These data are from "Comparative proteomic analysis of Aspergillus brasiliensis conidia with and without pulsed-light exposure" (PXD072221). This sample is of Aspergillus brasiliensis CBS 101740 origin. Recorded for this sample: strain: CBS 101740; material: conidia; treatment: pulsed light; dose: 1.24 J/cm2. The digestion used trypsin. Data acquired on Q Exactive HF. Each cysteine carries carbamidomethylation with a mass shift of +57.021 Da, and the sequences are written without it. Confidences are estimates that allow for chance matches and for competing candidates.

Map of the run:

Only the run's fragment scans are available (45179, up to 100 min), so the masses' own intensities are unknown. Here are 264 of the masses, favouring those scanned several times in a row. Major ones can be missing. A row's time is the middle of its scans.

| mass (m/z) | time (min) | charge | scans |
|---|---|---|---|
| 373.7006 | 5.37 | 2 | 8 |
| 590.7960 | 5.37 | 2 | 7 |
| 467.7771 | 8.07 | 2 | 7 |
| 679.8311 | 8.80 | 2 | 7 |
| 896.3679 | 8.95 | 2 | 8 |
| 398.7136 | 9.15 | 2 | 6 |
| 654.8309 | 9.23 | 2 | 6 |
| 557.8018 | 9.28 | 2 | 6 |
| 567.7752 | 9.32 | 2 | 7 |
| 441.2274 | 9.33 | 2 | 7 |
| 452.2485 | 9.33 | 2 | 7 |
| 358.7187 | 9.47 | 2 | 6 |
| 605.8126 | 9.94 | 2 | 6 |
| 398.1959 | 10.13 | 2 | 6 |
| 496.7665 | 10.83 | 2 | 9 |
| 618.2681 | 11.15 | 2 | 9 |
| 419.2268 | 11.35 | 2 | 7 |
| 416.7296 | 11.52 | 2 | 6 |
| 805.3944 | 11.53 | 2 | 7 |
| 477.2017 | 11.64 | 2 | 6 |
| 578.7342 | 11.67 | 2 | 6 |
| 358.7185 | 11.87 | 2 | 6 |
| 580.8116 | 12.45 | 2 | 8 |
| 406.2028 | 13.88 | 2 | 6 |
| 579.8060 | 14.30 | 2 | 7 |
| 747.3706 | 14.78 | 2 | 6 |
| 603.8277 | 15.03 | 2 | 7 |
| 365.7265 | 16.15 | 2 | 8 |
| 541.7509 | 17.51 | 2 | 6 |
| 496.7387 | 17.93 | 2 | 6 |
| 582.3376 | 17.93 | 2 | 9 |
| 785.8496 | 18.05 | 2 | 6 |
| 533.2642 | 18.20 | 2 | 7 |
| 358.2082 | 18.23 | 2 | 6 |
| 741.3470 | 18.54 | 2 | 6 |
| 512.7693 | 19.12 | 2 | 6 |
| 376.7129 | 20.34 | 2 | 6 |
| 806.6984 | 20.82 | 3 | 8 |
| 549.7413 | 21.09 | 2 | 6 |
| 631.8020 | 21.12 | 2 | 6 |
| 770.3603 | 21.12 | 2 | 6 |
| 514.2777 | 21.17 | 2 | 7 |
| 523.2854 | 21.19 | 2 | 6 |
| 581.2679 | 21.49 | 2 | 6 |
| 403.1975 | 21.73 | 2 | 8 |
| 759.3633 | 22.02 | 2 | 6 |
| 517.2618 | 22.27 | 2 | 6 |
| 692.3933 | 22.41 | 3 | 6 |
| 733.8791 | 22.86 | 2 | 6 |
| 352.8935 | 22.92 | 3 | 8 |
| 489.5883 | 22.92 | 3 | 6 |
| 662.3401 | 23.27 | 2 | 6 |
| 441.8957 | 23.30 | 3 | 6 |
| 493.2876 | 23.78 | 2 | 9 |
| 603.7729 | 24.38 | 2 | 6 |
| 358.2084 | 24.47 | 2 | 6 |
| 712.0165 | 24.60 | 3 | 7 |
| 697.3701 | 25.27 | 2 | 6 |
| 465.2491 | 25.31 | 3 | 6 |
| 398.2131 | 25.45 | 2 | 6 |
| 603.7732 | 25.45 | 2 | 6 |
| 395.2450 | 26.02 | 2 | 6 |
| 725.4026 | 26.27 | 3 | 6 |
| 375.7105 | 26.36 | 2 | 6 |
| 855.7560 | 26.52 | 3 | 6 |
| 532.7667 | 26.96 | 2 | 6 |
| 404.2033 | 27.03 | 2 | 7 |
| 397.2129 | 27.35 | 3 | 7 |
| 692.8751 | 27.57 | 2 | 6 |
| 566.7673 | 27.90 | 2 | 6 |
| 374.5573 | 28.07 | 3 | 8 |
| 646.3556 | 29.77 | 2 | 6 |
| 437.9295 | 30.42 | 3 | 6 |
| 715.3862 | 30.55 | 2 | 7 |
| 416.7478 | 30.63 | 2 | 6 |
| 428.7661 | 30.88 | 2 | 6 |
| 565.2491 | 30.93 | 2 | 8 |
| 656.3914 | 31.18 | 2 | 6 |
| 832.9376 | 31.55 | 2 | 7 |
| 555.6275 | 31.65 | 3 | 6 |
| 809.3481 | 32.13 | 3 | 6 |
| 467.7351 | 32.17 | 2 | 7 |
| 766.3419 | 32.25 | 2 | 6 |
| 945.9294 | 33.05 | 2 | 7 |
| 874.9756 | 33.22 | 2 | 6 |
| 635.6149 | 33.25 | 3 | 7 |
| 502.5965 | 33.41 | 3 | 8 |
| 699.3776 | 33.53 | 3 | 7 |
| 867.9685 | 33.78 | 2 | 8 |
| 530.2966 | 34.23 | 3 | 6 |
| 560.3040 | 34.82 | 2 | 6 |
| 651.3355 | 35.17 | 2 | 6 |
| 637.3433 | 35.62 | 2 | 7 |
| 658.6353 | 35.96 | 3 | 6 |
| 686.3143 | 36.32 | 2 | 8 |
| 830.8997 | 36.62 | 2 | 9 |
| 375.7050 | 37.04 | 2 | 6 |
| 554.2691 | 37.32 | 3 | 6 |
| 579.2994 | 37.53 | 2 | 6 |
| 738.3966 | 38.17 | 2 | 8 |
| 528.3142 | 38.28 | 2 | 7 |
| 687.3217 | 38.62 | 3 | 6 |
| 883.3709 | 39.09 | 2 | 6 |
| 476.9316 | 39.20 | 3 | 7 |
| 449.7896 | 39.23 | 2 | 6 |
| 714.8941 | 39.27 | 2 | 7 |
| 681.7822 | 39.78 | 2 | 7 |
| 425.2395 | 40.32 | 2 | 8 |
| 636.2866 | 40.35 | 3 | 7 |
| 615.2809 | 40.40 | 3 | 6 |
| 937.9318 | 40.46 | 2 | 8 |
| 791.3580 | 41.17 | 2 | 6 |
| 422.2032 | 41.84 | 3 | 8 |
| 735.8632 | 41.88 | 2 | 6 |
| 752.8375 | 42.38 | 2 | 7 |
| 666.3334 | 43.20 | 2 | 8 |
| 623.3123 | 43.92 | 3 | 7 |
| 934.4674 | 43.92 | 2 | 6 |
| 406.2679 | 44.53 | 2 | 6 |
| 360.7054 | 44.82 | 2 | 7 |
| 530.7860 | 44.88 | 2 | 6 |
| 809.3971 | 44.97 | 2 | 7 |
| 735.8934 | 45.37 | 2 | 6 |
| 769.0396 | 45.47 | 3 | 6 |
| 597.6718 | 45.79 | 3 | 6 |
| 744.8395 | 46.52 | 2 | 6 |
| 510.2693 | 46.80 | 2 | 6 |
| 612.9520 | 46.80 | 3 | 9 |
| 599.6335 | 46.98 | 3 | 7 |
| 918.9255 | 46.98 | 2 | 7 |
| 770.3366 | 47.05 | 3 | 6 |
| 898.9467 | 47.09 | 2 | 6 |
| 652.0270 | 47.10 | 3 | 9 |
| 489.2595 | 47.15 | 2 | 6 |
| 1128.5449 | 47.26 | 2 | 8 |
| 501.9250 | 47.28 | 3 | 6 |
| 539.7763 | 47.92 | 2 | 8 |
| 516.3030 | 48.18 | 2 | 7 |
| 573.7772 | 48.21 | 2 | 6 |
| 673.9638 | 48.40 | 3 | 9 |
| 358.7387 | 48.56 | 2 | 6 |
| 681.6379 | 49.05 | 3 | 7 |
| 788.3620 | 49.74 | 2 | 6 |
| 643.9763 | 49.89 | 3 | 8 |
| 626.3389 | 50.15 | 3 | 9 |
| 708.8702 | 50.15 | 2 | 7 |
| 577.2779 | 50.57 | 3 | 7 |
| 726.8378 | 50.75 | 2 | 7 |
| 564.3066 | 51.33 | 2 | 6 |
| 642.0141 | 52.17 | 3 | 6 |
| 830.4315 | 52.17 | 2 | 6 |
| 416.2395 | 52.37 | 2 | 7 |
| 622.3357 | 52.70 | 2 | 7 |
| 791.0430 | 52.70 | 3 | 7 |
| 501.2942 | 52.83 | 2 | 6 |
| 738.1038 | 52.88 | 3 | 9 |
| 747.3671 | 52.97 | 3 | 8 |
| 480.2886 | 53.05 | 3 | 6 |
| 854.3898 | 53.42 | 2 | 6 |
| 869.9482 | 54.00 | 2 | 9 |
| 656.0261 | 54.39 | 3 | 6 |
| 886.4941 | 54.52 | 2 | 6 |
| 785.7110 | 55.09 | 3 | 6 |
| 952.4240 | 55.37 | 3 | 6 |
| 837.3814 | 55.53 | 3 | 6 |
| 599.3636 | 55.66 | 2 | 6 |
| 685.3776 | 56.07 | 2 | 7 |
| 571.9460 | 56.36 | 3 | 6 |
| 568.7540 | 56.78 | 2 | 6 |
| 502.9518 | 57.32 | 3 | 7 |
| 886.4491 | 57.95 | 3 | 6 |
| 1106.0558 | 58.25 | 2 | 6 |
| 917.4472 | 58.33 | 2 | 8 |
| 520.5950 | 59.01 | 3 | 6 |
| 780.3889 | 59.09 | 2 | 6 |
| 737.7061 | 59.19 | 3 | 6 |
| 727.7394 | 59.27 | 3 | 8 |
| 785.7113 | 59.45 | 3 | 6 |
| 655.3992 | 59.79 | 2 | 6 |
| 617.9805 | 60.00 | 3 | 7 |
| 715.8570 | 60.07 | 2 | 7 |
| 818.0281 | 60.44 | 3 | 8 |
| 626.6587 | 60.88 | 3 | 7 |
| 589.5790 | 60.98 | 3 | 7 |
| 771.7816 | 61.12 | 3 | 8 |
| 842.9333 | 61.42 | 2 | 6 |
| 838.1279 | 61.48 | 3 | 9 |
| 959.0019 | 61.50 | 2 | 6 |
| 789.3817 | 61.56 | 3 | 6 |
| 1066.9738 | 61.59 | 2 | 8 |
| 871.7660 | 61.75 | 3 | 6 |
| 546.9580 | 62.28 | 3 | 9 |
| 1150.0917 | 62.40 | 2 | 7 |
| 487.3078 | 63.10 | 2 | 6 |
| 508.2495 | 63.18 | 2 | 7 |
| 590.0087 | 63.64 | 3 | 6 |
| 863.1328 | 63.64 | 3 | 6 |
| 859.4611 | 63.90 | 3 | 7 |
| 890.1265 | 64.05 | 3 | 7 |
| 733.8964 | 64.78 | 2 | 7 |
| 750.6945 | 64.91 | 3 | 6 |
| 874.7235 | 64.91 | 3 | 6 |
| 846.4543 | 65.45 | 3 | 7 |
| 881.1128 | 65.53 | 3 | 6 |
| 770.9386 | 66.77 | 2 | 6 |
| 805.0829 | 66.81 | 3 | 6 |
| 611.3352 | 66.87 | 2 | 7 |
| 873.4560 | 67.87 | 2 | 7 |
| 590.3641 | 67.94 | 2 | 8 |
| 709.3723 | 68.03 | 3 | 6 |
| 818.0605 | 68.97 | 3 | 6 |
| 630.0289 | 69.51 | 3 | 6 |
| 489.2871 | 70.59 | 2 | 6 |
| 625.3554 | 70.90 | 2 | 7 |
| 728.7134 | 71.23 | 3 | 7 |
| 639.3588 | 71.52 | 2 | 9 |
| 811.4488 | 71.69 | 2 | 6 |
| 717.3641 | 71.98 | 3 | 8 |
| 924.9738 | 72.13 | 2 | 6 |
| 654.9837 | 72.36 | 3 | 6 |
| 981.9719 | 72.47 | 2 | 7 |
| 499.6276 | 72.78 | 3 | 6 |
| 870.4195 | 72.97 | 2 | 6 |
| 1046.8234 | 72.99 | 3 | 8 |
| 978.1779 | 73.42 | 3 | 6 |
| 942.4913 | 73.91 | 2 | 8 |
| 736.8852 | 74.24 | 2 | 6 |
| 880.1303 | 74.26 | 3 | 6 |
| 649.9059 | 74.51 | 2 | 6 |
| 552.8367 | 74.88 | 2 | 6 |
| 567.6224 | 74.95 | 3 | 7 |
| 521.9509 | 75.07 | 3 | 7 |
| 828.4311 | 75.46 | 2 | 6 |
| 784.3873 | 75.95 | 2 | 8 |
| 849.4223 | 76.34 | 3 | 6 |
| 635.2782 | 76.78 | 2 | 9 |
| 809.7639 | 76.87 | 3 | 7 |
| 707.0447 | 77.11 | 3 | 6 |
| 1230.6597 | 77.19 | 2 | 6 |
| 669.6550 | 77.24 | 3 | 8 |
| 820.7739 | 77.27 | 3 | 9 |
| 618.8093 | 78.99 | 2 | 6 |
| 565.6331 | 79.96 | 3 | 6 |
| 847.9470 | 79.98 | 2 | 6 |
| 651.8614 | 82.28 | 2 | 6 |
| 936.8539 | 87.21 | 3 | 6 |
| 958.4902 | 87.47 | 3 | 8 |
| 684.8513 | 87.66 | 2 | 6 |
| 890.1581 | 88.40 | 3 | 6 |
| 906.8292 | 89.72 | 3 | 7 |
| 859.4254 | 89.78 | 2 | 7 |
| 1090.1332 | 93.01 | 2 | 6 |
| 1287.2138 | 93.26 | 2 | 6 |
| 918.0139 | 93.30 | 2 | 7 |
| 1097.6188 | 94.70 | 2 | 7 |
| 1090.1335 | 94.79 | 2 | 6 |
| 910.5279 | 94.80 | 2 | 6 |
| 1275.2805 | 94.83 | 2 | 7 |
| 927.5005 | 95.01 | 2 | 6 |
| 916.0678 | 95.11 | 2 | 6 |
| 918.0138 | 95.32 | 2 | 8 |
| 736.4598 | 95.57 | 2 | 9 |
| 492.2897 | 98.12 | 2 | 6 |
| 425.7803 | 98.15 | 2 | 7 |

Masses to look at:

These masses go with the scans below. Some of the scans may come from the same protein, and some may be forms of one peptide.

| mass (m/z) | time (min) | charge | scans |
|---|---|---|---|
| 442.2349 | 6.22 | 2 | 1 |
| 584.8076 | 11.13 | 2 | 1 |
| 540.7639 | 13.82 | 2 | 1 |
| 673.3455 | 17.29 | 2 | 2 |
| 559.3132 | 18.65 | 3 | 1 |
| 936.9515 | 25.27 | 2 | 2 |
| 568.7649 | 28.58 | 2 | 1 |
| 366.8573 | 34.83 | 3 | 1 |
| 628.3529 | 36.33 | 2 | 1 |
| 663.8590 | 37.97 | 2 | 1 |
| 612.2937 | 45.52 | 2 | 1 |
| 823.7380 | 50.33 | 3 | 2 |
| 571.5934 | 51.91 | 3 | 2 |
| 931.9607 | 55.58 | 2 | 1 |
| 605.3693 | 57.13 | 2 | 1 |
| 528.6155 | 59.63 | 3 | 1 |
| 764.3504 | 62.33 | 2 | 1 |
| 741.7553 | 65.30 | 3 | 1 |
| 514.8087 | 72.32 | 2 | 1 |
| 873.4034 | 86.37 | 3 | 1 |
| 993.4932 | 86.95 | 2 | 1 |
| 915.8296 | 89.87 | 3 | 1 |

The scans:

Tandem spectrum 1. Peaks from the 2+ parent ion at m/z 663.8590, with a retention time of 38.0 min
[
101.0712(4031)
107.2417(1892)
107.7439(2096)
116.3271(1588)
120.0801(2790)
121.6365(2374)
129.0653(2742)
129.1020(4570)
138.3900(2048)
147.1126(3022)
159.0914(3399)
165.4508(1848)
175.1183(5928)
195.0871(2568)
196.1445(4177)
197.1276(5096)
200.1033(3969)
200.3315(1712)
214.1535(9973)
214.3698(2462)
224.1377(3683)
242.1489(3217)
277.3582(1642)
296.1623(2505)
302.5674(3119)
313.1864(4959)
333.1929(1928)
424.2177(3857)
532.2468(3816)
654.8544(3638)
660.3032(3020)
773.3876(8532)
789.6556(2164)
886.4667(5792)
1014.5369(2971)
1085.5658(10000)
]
Proposed peptides:
  QIAQILQENGGR 0.99
What each peak is:
101.0712 a1
175.1183 y1
200.1033 int. AQ
214.1535 a2
224.1377 b2-H2O
242.1489 b2
296.1623 b3-NH3
313.1864 b3
424.2177 b4-NH3
532.2468 y5
654.8544 prec-H2O(2+)
660.3032 y6
773.3876 y7
886.4667 y8
1014.5369 y9
1085.5658 y10

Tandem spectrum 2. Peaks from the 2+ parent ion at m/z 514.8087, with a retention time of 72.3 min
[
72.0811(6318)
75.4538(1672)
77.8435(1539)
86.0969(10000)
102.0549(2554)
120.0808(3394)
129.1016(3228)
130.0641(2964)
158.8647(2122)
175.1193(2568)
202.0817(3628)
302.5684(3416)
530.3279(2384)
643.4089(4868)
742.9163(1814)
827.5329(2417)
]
Proposed peptides:
  SNALLELLR 0.99
What each peak is:
86.0969 immonium L/I
102.0549 immonium E
175.1193 y1
202.0817 b2
530.3279 y4
643.4089 y5
827.5329 y7

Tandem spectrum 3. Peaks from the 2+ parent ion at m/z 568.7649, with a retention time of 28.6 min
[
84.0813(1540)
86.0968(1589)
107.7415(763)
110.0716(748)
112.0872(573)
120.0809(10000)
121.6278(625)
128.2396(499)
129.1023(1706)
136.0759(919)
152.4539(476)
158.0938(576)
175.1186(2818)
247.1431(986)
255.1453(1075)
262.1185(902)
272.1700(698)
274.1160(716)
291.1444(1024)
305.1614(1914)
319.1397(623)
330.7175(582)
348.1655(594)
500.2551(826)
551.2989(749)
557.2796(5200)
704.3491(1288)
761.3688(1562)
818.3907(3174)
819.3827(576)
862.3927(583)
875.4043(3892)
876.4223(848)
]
Proposed peptides:
  GGFGGGFGGGNPR 0.99
What each peak is:
112.0872 immonium R-NH3
120.0809 immonium F
158.0938 y1-NH3
175.1186 y1
255.1453 y2-NH3
262.1185 b3
272.1700 y2
291.1444 a4
319.1397 b4
500.2551 y5
557.2796 y6
704.3491 y7
761.3688 y8
818.3907 y9
875.4043 y10

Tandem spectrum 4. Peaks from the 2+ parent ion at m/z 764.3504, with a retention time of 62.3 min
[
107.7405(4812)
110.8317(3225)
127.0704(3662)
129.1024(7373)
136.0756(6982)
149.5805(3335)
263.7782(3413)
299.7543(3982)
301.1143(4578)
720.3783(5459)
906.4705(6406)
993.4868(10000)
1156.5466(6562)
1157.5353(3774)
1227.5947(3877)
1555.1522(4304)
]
Proposed peptides:
  DGQAYSWGFNVQR 0.90
What each peak is:
136.0756 immonium Y
301.1143 b3
720.3783 y6
906.4705 y7
993.4868 y8
1156.5466 y9
1227.5947 y10

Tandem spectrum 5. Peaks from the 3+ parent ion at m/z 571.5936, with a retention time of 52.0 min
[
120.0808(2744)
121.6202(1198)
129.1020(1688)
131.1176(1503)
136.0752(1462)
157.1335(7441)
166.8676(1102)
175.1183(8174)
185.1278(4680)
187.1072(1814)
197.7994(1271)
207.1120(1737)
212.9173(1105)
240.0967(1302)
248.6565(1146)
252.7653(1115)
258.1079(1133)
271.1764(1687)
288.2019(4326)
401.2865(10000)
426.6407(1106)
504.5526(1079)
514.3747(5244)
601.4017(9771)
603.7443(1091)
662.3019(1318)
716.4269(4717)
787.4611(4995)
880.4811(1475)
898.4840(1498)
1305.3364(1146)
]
Proposed peptides: unassigned

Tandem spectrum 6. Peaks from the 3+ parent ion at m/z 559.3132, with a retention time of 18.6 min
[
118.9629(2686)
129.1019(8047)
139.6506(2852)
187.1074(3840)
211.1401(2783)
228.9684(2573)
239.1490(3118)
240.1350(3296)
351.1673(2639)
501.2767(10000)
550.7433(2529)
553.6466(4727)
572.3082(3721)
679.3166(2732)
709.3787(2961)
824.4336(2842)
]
Proposed peptides:
  QKEALAVINHAPTQR 0.60
  another sequence or form 0.40
What each peak is:
239.1490 b2-H2O
240.1350 b2-NH3
501.2767 y4
553.6466 prec-NH3(3+)
572.3082 y5
709.3787 y6

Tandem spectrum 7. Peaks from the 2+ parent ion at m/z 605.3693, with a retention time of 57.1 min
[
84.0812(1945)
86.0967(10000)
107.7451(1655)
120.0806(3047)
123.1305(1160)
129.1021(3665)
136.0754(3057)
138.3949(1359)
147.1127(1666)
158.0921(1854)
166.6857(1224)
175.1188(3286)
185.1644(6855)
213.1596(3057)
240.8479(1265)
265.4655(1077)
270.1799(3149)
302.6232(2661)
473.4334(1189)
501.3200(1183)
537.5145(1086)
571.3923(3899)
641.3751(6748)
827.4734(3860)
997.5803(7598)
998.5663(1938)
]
Proposed peptides:
  IVGLSVPLANAR 0.90
What each peak is:
86.0967 immonium L/I
158.0921 y1-NH3
175.1188 y1
185.1644 a2
213.1596 b2
270.1799 b3
641.3751 y6
827.4734 y8
997.5803 y10

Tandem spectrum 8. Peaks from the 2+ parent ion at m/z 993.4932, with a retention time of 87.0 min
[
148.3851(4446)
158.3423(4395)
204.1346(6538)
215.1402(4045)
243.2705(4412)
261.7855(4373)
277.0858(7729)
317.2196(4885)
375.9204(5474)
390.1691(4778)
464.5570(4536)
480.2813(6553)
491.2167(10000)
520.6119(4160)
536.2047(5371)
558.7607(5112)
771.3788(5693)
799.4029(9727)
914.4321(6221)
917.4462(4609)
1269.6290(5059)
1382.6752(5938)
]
Proposed peptides:
  TLM[Oxidation]ELLNQLDGFDYLGK 0.90
What each peak is:
204.1346 y2
215.1402 b2
277.0858 int. M[Oxidation]E
317.2196 y3
390.1691 int. LM[Oxidation]E
480.2813 y4
491.2167 b4
799.4029 y7
914.4321 y8
1269.6290 y11
1382.6752 y12

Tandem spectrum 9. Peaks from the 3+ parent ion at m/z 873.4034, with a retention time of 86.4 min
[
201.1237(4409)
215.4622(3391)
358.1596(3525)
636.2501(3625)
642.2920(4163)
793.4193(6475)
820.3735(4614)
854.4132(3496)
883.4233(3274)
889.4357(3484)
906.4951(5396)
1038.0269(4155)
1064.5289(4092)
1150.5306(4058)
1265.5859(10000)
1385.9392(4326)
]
Proposed peptides:
  QSM[Oxidation]YAGPPFENLDEDLQTFLER isolated at M+2 0.55
  another sequence or form 0.45
What each peak is:
358.1596 int. LDE
636.2501 b6-H2O
793.4193 y6
906.4951 y7
1265.5859 y10

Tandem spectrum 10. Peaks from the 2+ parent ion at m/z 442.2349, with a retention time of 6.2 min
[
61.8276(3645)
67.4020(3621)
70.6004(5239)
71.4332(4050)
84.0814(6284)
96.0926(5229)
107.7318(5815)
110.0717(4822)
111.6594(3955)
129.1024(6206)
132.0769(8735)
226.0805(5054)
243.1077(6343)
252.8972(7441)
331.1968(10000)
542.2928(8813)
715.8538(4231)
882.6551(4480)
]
Proposed peptides:
  NQVPNPSK 0.90
What each peak is:
84.0814 immonium K-NH3
129.1024 y1-H2O
226.0805 b2-NH3
243.1077 b2
331.1968 y3
542.2928 y5

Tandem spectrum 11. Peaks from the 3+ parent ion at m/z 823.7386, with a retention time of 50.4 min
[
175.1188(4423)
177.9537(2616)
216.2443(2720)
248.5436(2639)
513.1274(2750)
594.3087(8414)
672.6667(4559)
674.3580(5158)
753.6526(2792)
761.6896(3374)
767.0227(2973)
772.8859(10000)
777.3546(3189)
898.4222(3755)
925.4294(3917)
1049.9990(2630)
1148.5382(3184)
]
Proposed peptides:
  VAPADREADELDRDLEPSFPAR 0.60
  another sequence or form 0.40
What each peak is:
175.1188 y1
594.3087 y10(2+)
674.3580 y6
772.8859 y13(2+)
777.3546 b14(2+)
898.4222 b16(2+)
925.4294 b9

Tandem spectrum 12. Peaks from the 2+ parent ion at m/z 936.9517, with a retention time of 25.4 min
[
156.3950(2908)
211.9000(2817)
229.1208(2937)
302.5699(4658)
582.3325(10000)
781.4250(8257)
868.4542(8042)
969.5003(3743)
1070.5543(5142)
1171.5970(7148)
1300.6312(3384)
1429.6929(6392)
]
Proposed peptides:
  AADSVEETTTSGAAPAAPAR 0.90
What each peak is:
582.3325 y6
781.4250 y9
868.4542 y10
969.5003 y11
1070.5543 y12
1171.5970 y13
1300.6312 y14
1429.6929 y15

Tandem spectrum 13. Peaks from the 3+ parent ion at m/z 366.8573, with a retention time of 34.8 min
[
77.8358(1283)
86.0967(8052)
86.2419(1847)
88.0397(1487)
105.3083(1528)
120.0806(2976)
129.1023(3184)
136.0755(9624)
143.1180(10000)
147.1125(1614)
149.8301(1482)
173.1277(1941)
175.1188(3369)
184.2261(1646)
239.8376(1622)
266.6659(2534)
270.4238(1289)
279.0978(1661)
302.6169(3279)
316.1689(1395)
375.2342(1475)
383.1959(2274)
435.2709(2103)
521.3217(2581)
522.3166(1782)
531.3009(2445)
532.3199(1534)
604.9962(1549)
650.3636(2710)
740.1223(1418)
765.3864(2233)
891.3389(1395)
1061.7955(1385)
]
Proposed peptides:
  GIYDEFAKR 0.95
What each peak is:
86.0967 immonium L/I
88.0397 immonium D
120.0806 immonium F
136.0755 immonium Y
143.1180 a2
175.1188 y1
279.0978 int. YD
316.1689 b3-H2O
383.1959 y6(2+)
521.3217 y4
650.3636 y5
765.3864 y6

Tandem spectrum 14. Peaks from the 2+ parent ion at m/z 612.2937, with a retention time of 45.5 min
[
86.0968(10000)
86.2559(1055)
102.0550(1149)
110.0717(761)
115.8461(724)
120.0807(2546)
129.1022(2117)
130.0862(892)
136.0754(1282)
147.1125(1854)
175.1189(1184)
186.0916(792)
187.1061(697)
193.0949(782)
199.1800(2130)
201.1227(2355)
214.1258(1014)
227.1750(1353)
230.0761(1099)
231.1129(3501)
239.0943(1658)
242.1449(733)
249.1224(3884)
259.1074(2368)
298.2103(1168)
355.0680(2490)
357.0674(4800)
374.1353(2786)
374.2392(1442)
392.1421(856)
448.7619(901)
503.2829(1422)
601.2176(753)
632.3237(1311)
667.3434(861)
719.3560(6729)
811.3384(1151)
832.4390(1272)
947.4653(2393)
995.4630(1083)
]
Proposed peptides:
  EFDISEENIK 0.99
What each peak is:
86.0968 immonium L/I
102.0550 a1
120.0807 immonium F
129.1022 y1-H2O
130.0862 y1-NH3
147.1125 y1
201.1227 int. IS
249.1224 a2
259.1074 b2-H2O
374.1353 b3-H2O
374.2392 y3
392.1421 b3
503.2829 y4
632.3237 y5
719.3560 y6
832.4390 y7
947.4653 y8

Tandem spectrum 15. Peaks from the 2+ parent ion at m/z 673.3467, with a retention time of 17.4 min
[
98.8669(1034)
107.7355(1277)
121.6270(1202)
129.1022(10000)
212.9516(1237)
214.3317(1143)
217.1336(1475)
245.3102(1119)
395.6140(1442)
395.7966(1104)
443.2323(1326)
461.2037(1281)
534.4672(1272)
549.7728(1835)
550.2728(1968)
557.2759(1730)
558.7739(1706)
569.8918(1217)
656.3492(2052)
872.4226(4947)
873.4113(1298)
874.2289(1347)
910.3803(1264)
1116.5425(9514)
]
Proposed peptides:
  TKPFTDVNPNGR 0.90
What each peak is:
443.2323 y4
461.2037 int. PFTD
549.7728 y10-H2O(2+)
550.2728 y10-NH3(2+)
557.2759 y5
558.7739 y10(2+)
656.3492 y6
872.4226 y8
1116.5425 y10

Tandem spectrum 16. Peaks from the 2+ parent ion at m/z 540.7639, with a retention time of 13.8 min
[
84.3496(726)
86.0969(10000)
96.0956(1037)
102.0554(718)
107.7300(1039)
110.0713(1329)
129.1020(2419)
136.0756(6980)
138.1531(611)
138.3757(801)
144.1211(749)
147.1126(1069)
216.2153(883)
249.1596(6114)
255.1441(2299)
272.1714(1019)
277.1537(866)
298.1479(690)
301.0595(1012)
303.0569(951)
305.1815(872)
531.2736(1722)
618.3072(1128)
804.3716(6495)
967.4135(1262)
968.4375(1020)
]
Proposed peptides:
  IYGESPESAK 0.99
What each peak is:
86.0969 immonium L/I
102.0554 immonium E
129.1020 y1-H2O
136.0756 immonium Y
147.1126 y1
249.1596 a2
277.1537 b2
305.1815 y3
531.2736 y5
618.3072 y6
804.3716 y8

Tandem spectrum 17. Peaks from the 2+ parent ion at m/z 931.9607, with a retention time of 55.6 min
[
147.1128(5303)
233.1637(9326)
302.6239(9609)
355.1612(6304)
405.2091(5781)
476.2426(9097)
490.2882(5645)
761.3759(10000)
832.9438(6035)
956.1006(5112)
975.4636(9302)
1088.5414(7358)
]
Proposed peptides:
  FIEGAQEIDVDAVASNGK 0.90
What each peak is:
147.1128 y1
233.1637 a2
405.2091 y4
476.2426 y5
761.3759 y8
975.4636 y10
1088.5414 y11

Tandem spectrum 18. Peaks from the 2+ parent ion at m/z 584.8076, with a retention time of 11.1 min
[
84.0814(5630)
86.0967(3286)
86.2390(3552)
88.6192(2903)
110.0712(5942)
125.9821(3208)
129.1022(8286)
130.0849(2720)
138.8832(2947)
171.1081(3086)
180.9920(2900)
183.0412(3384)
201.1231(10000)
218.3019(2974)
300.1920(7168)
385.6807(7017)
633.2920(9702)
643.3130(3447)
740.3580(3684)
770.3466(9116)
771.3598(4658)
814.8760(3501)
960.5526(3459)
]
Proposed peptides:
  SLVVHAADNSR 0.90
What each peak is:
86.0967 immonium L/I
110.0712 immonium H
201.1231 b2
300.1920 b3
385.6807 y7(2+)
633.2920 y6
770.3466 y7

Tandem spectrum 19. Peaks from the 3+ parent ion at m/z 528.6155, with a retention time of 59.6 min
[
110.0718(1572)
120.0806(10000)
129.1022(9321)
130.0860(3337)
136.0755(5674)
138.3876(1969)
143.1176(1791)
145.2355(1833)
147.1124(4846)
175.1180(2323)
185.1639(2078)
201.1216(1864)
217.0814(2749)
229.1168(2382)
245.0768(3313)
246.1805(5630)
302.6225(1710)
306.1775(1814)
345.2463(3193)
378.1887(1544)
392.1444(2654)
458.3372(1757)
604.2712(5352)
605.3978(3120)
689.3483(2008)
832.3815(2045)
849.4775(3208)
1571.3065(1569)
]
Proposed peptides:
  EGSKYGIDEFLVVK 0.90
What each peak is:
120.0806 immonium F
129.1022 y1-H2O
130.0860 y1-NH3
136.0755 immonium Y
147.1124 y1
201.1216 int. ID-CO
217.0814 int. DE-CO
229.1168 int. ID
245.0768 int. DE
246.1805 y2
345.2463 y3
392.1444 int. DEF
458.3372 y4
604.2712 b6-H2O
605.3978 y5
832.3815 b8-H2O
849.4775 y7

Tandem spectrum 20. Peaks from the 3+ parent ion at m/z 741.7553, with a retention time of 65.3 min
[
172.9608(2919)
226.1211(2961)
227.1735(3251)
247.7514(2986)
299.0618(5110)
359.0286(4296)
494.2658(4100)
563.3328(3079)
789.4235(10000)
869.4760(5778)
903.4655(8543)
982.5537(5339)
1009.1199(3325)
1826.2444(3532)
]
Proposed peptides:
  ELREVIELPLKNPELFQR 0.90
What each peak is:
563.3328 y4
789.4235 y6
869.4760 b7
903.4655 y7
982.5537 b8

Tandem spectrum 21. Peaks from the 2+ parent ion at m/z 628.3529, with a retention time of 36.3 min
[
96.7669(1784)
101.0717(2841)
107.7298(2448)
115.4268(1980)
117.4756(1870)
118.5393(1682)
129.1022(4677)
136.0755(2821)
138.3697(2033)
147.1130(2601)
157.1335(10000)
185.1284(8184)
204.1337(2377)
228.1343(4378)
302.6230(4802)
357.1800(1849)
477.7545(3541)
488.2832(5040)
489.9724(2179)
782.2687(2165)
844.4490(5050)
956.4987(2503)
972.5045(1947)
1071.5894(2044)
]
Proposed peptides:
  ALVQEQVGNLGK 0.99
What each peak is:
101.0717 immonium Q
129.1022 y1-H2O
147.1130 y1
157.1335 a2
185.1284 b2
204.1337 y2
228.1343 int. VQ
477.7545 y9-H2O(2+)
488.2832 y5
844.4490 y8
972.5045 y9
1071.5894 y10

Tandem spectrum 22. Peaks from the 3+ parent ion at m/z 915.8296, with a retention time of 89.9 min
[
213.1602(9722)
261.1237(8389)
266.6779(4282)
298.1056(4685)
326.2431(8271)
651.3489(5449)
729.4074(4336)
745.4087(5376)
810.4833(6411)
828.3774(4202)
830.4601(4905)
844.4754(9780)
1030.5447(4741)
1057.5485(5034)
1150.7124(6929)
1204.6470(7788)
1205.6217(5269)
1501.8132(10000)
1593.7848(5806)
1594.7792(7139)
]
Proposed peptides:
  VLIILEELNLPYESSWVELENLK isolated at M+2 0.80
  VLIILEELN[Deamidated]LPYESSWVELENLK isolated at M+1 0.10
Deamidation and a 13C precursor both add about 1 Da.
What each peak is, assuming the first:
213.1602 b2
261.1237 int. PY
326.2431 b3
745.4087 y6
810.4833 b7
844.4754 y7
1030.5447 y8
1150.7124 b10
1593.7848 y13
1594.7792 y13 13C

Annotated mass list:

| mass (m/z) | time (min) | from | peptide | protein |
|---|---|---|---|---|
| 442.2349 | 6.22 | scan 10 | NQVPNPSK | Glutathione S-transferase (A0A1L9U5W7) |
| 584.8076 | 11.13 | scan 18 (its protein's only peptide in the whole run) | SLVVHAADNSR | superoxide dismutase (A0A1L9UPX1) (rests on one peptide) |
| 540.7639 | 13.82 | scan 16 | IYGESPESAK | Glutathione S-transferase (A0A1L9U5W7) |
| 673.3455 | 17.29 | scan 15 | TKPFTDVNPNGR | Glutathione S-transferase (A0A1L9U5W7) |
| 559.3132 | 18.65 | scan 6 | QKEALAVINHAPTQR (uncertain) | RCC1-like domain-containing protein (A0A1L9UWJ0), if the peptide is right |
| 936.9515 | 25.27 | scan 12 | AADSVEETTTSGAAPAAPAR | RCC1-like domain-containing protein (A0A1L9UWJ0) |
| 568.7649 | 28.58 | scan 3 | GGFGGGFGGGNPR | Prohibitin (A0A1L9U6N9) |
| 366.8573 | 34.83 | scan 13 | GIYDEFAKR | Succinate-semialdehyde dehydrogenase (A0A1L9UHW1) |
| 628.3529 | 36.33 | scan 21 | ALVQEQVGNLGK | RNA helicase (A0A1L9UIZ0) |
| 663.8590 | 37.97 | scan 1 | QIAQILQENGGR | Prohibitin (A0A1L9U6N9) |
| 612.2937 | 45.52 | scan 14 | EFDISEENIK | AAA+ ATPase domain-containing protein (A0A1L9UGN4) |
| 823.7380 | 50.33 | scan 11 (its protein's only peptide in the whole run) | VAPADREADELDRDLEPSFPAR (uncertain) | Mitochondrial glyco protein (A0A1L9UK97), if the peptide is right (rests on one peptide) |
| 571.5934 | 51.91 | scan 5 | unknown | - |
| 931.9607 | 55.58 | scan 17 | FIEGAQEIDVDAVASNGK | Carbamoyl phosphate synthase arginine-specific large chain, mitochondrial (A0A1L9UJQ2) |
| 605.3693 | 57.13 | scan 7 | IVGLSVPLANAR | RNA helicase (A0A1L9UIZ0) |
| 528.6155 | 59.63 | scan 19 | EGSKYGIDEFLVVK | Succinate-semialdehyde dehydrogenase (A0A1L9UHW1) |
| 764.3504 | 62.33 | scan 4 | DGQAYSWGFNVQR | RCC1-like domain-containing protein (A0A1L9UWJ0) |
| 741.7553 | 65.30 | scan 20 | ELREVIELPLKNPELFQR | AAA+ ATPase domain-containing protein (A0A1L9UGN4) |
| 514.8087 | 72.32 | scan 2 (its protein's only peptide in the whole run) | SNALLELLR | Iron-sulfur cluster assembly factor IBA57 homolog, mitochondrial (A0A1L9V0Q5) (rests on one peptide) |
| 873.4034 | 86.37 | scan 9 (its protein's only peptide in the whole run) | QSM[Oxidation]YAGPPFENLDEDLQTFLER isolated at M+2 (uncertain) | Mitochondrial glyco protein (A0A1L9UK97), if the peptide is right (rests on one peptide) |
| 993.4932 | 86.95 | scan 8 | TLM[Oxidation]ELLNQLDGFDYLGK | AAA+ ATPase domain-containing protein (A0A1L9UGN4) |
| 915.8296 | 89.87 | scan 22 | VLIILEELNLPYESSWVELENLK isolated at M+2 (uncertain) | Glutathione S-transferase (A0A1L9U5W7) |

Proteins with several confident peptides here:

- Scans 1 and 3: 2 peptides of Prohibitin (ASPBRDRAFT_47879, A0A1L9U6N9). These scans cover residues 21-33 and 273-284 of its 306 residues.
- Scans 4 and 12: 2 peptides of RCC1-like domain-containing protein (ASPBRDRAFT_38459, A0A1L9UWJ0). These scans cover residues 47-66 and 463-475 of its 526 residues. Scan 6 may belong here too.
- Scans 7 and 21: 2 peptides of RNA helicase (ASPBRDRAFT_42964, A0A1L9UIZ0). These scans cover residues 601-612 and 1546-1557 of its 2213 residues.
- Scans 8, 14 and 20: 3 peptides of AAA+ ATPase domain-containing protein (ASPBRDRAFT_128516, A0A1L9UGN4). These scans cover residues 43-52, 148-165 and 260-276 of its 393 residues.
- Scans 10, 15, 16 and 22: 4 peptides of Glutathione S-transferase (ASPBRDRAFT_161948, A0A1L9U5W7). These scans cover residues 13-55 and 127-136 of its 228 residues.
- Scans 13 and 19: 2 peptides of Succinate-semialdehyde dehydrogenase (ASPBRDRAFT_44171, A0A1L9UHW1). These scans cover residues 308-316 and 472-485 of its 496 residues.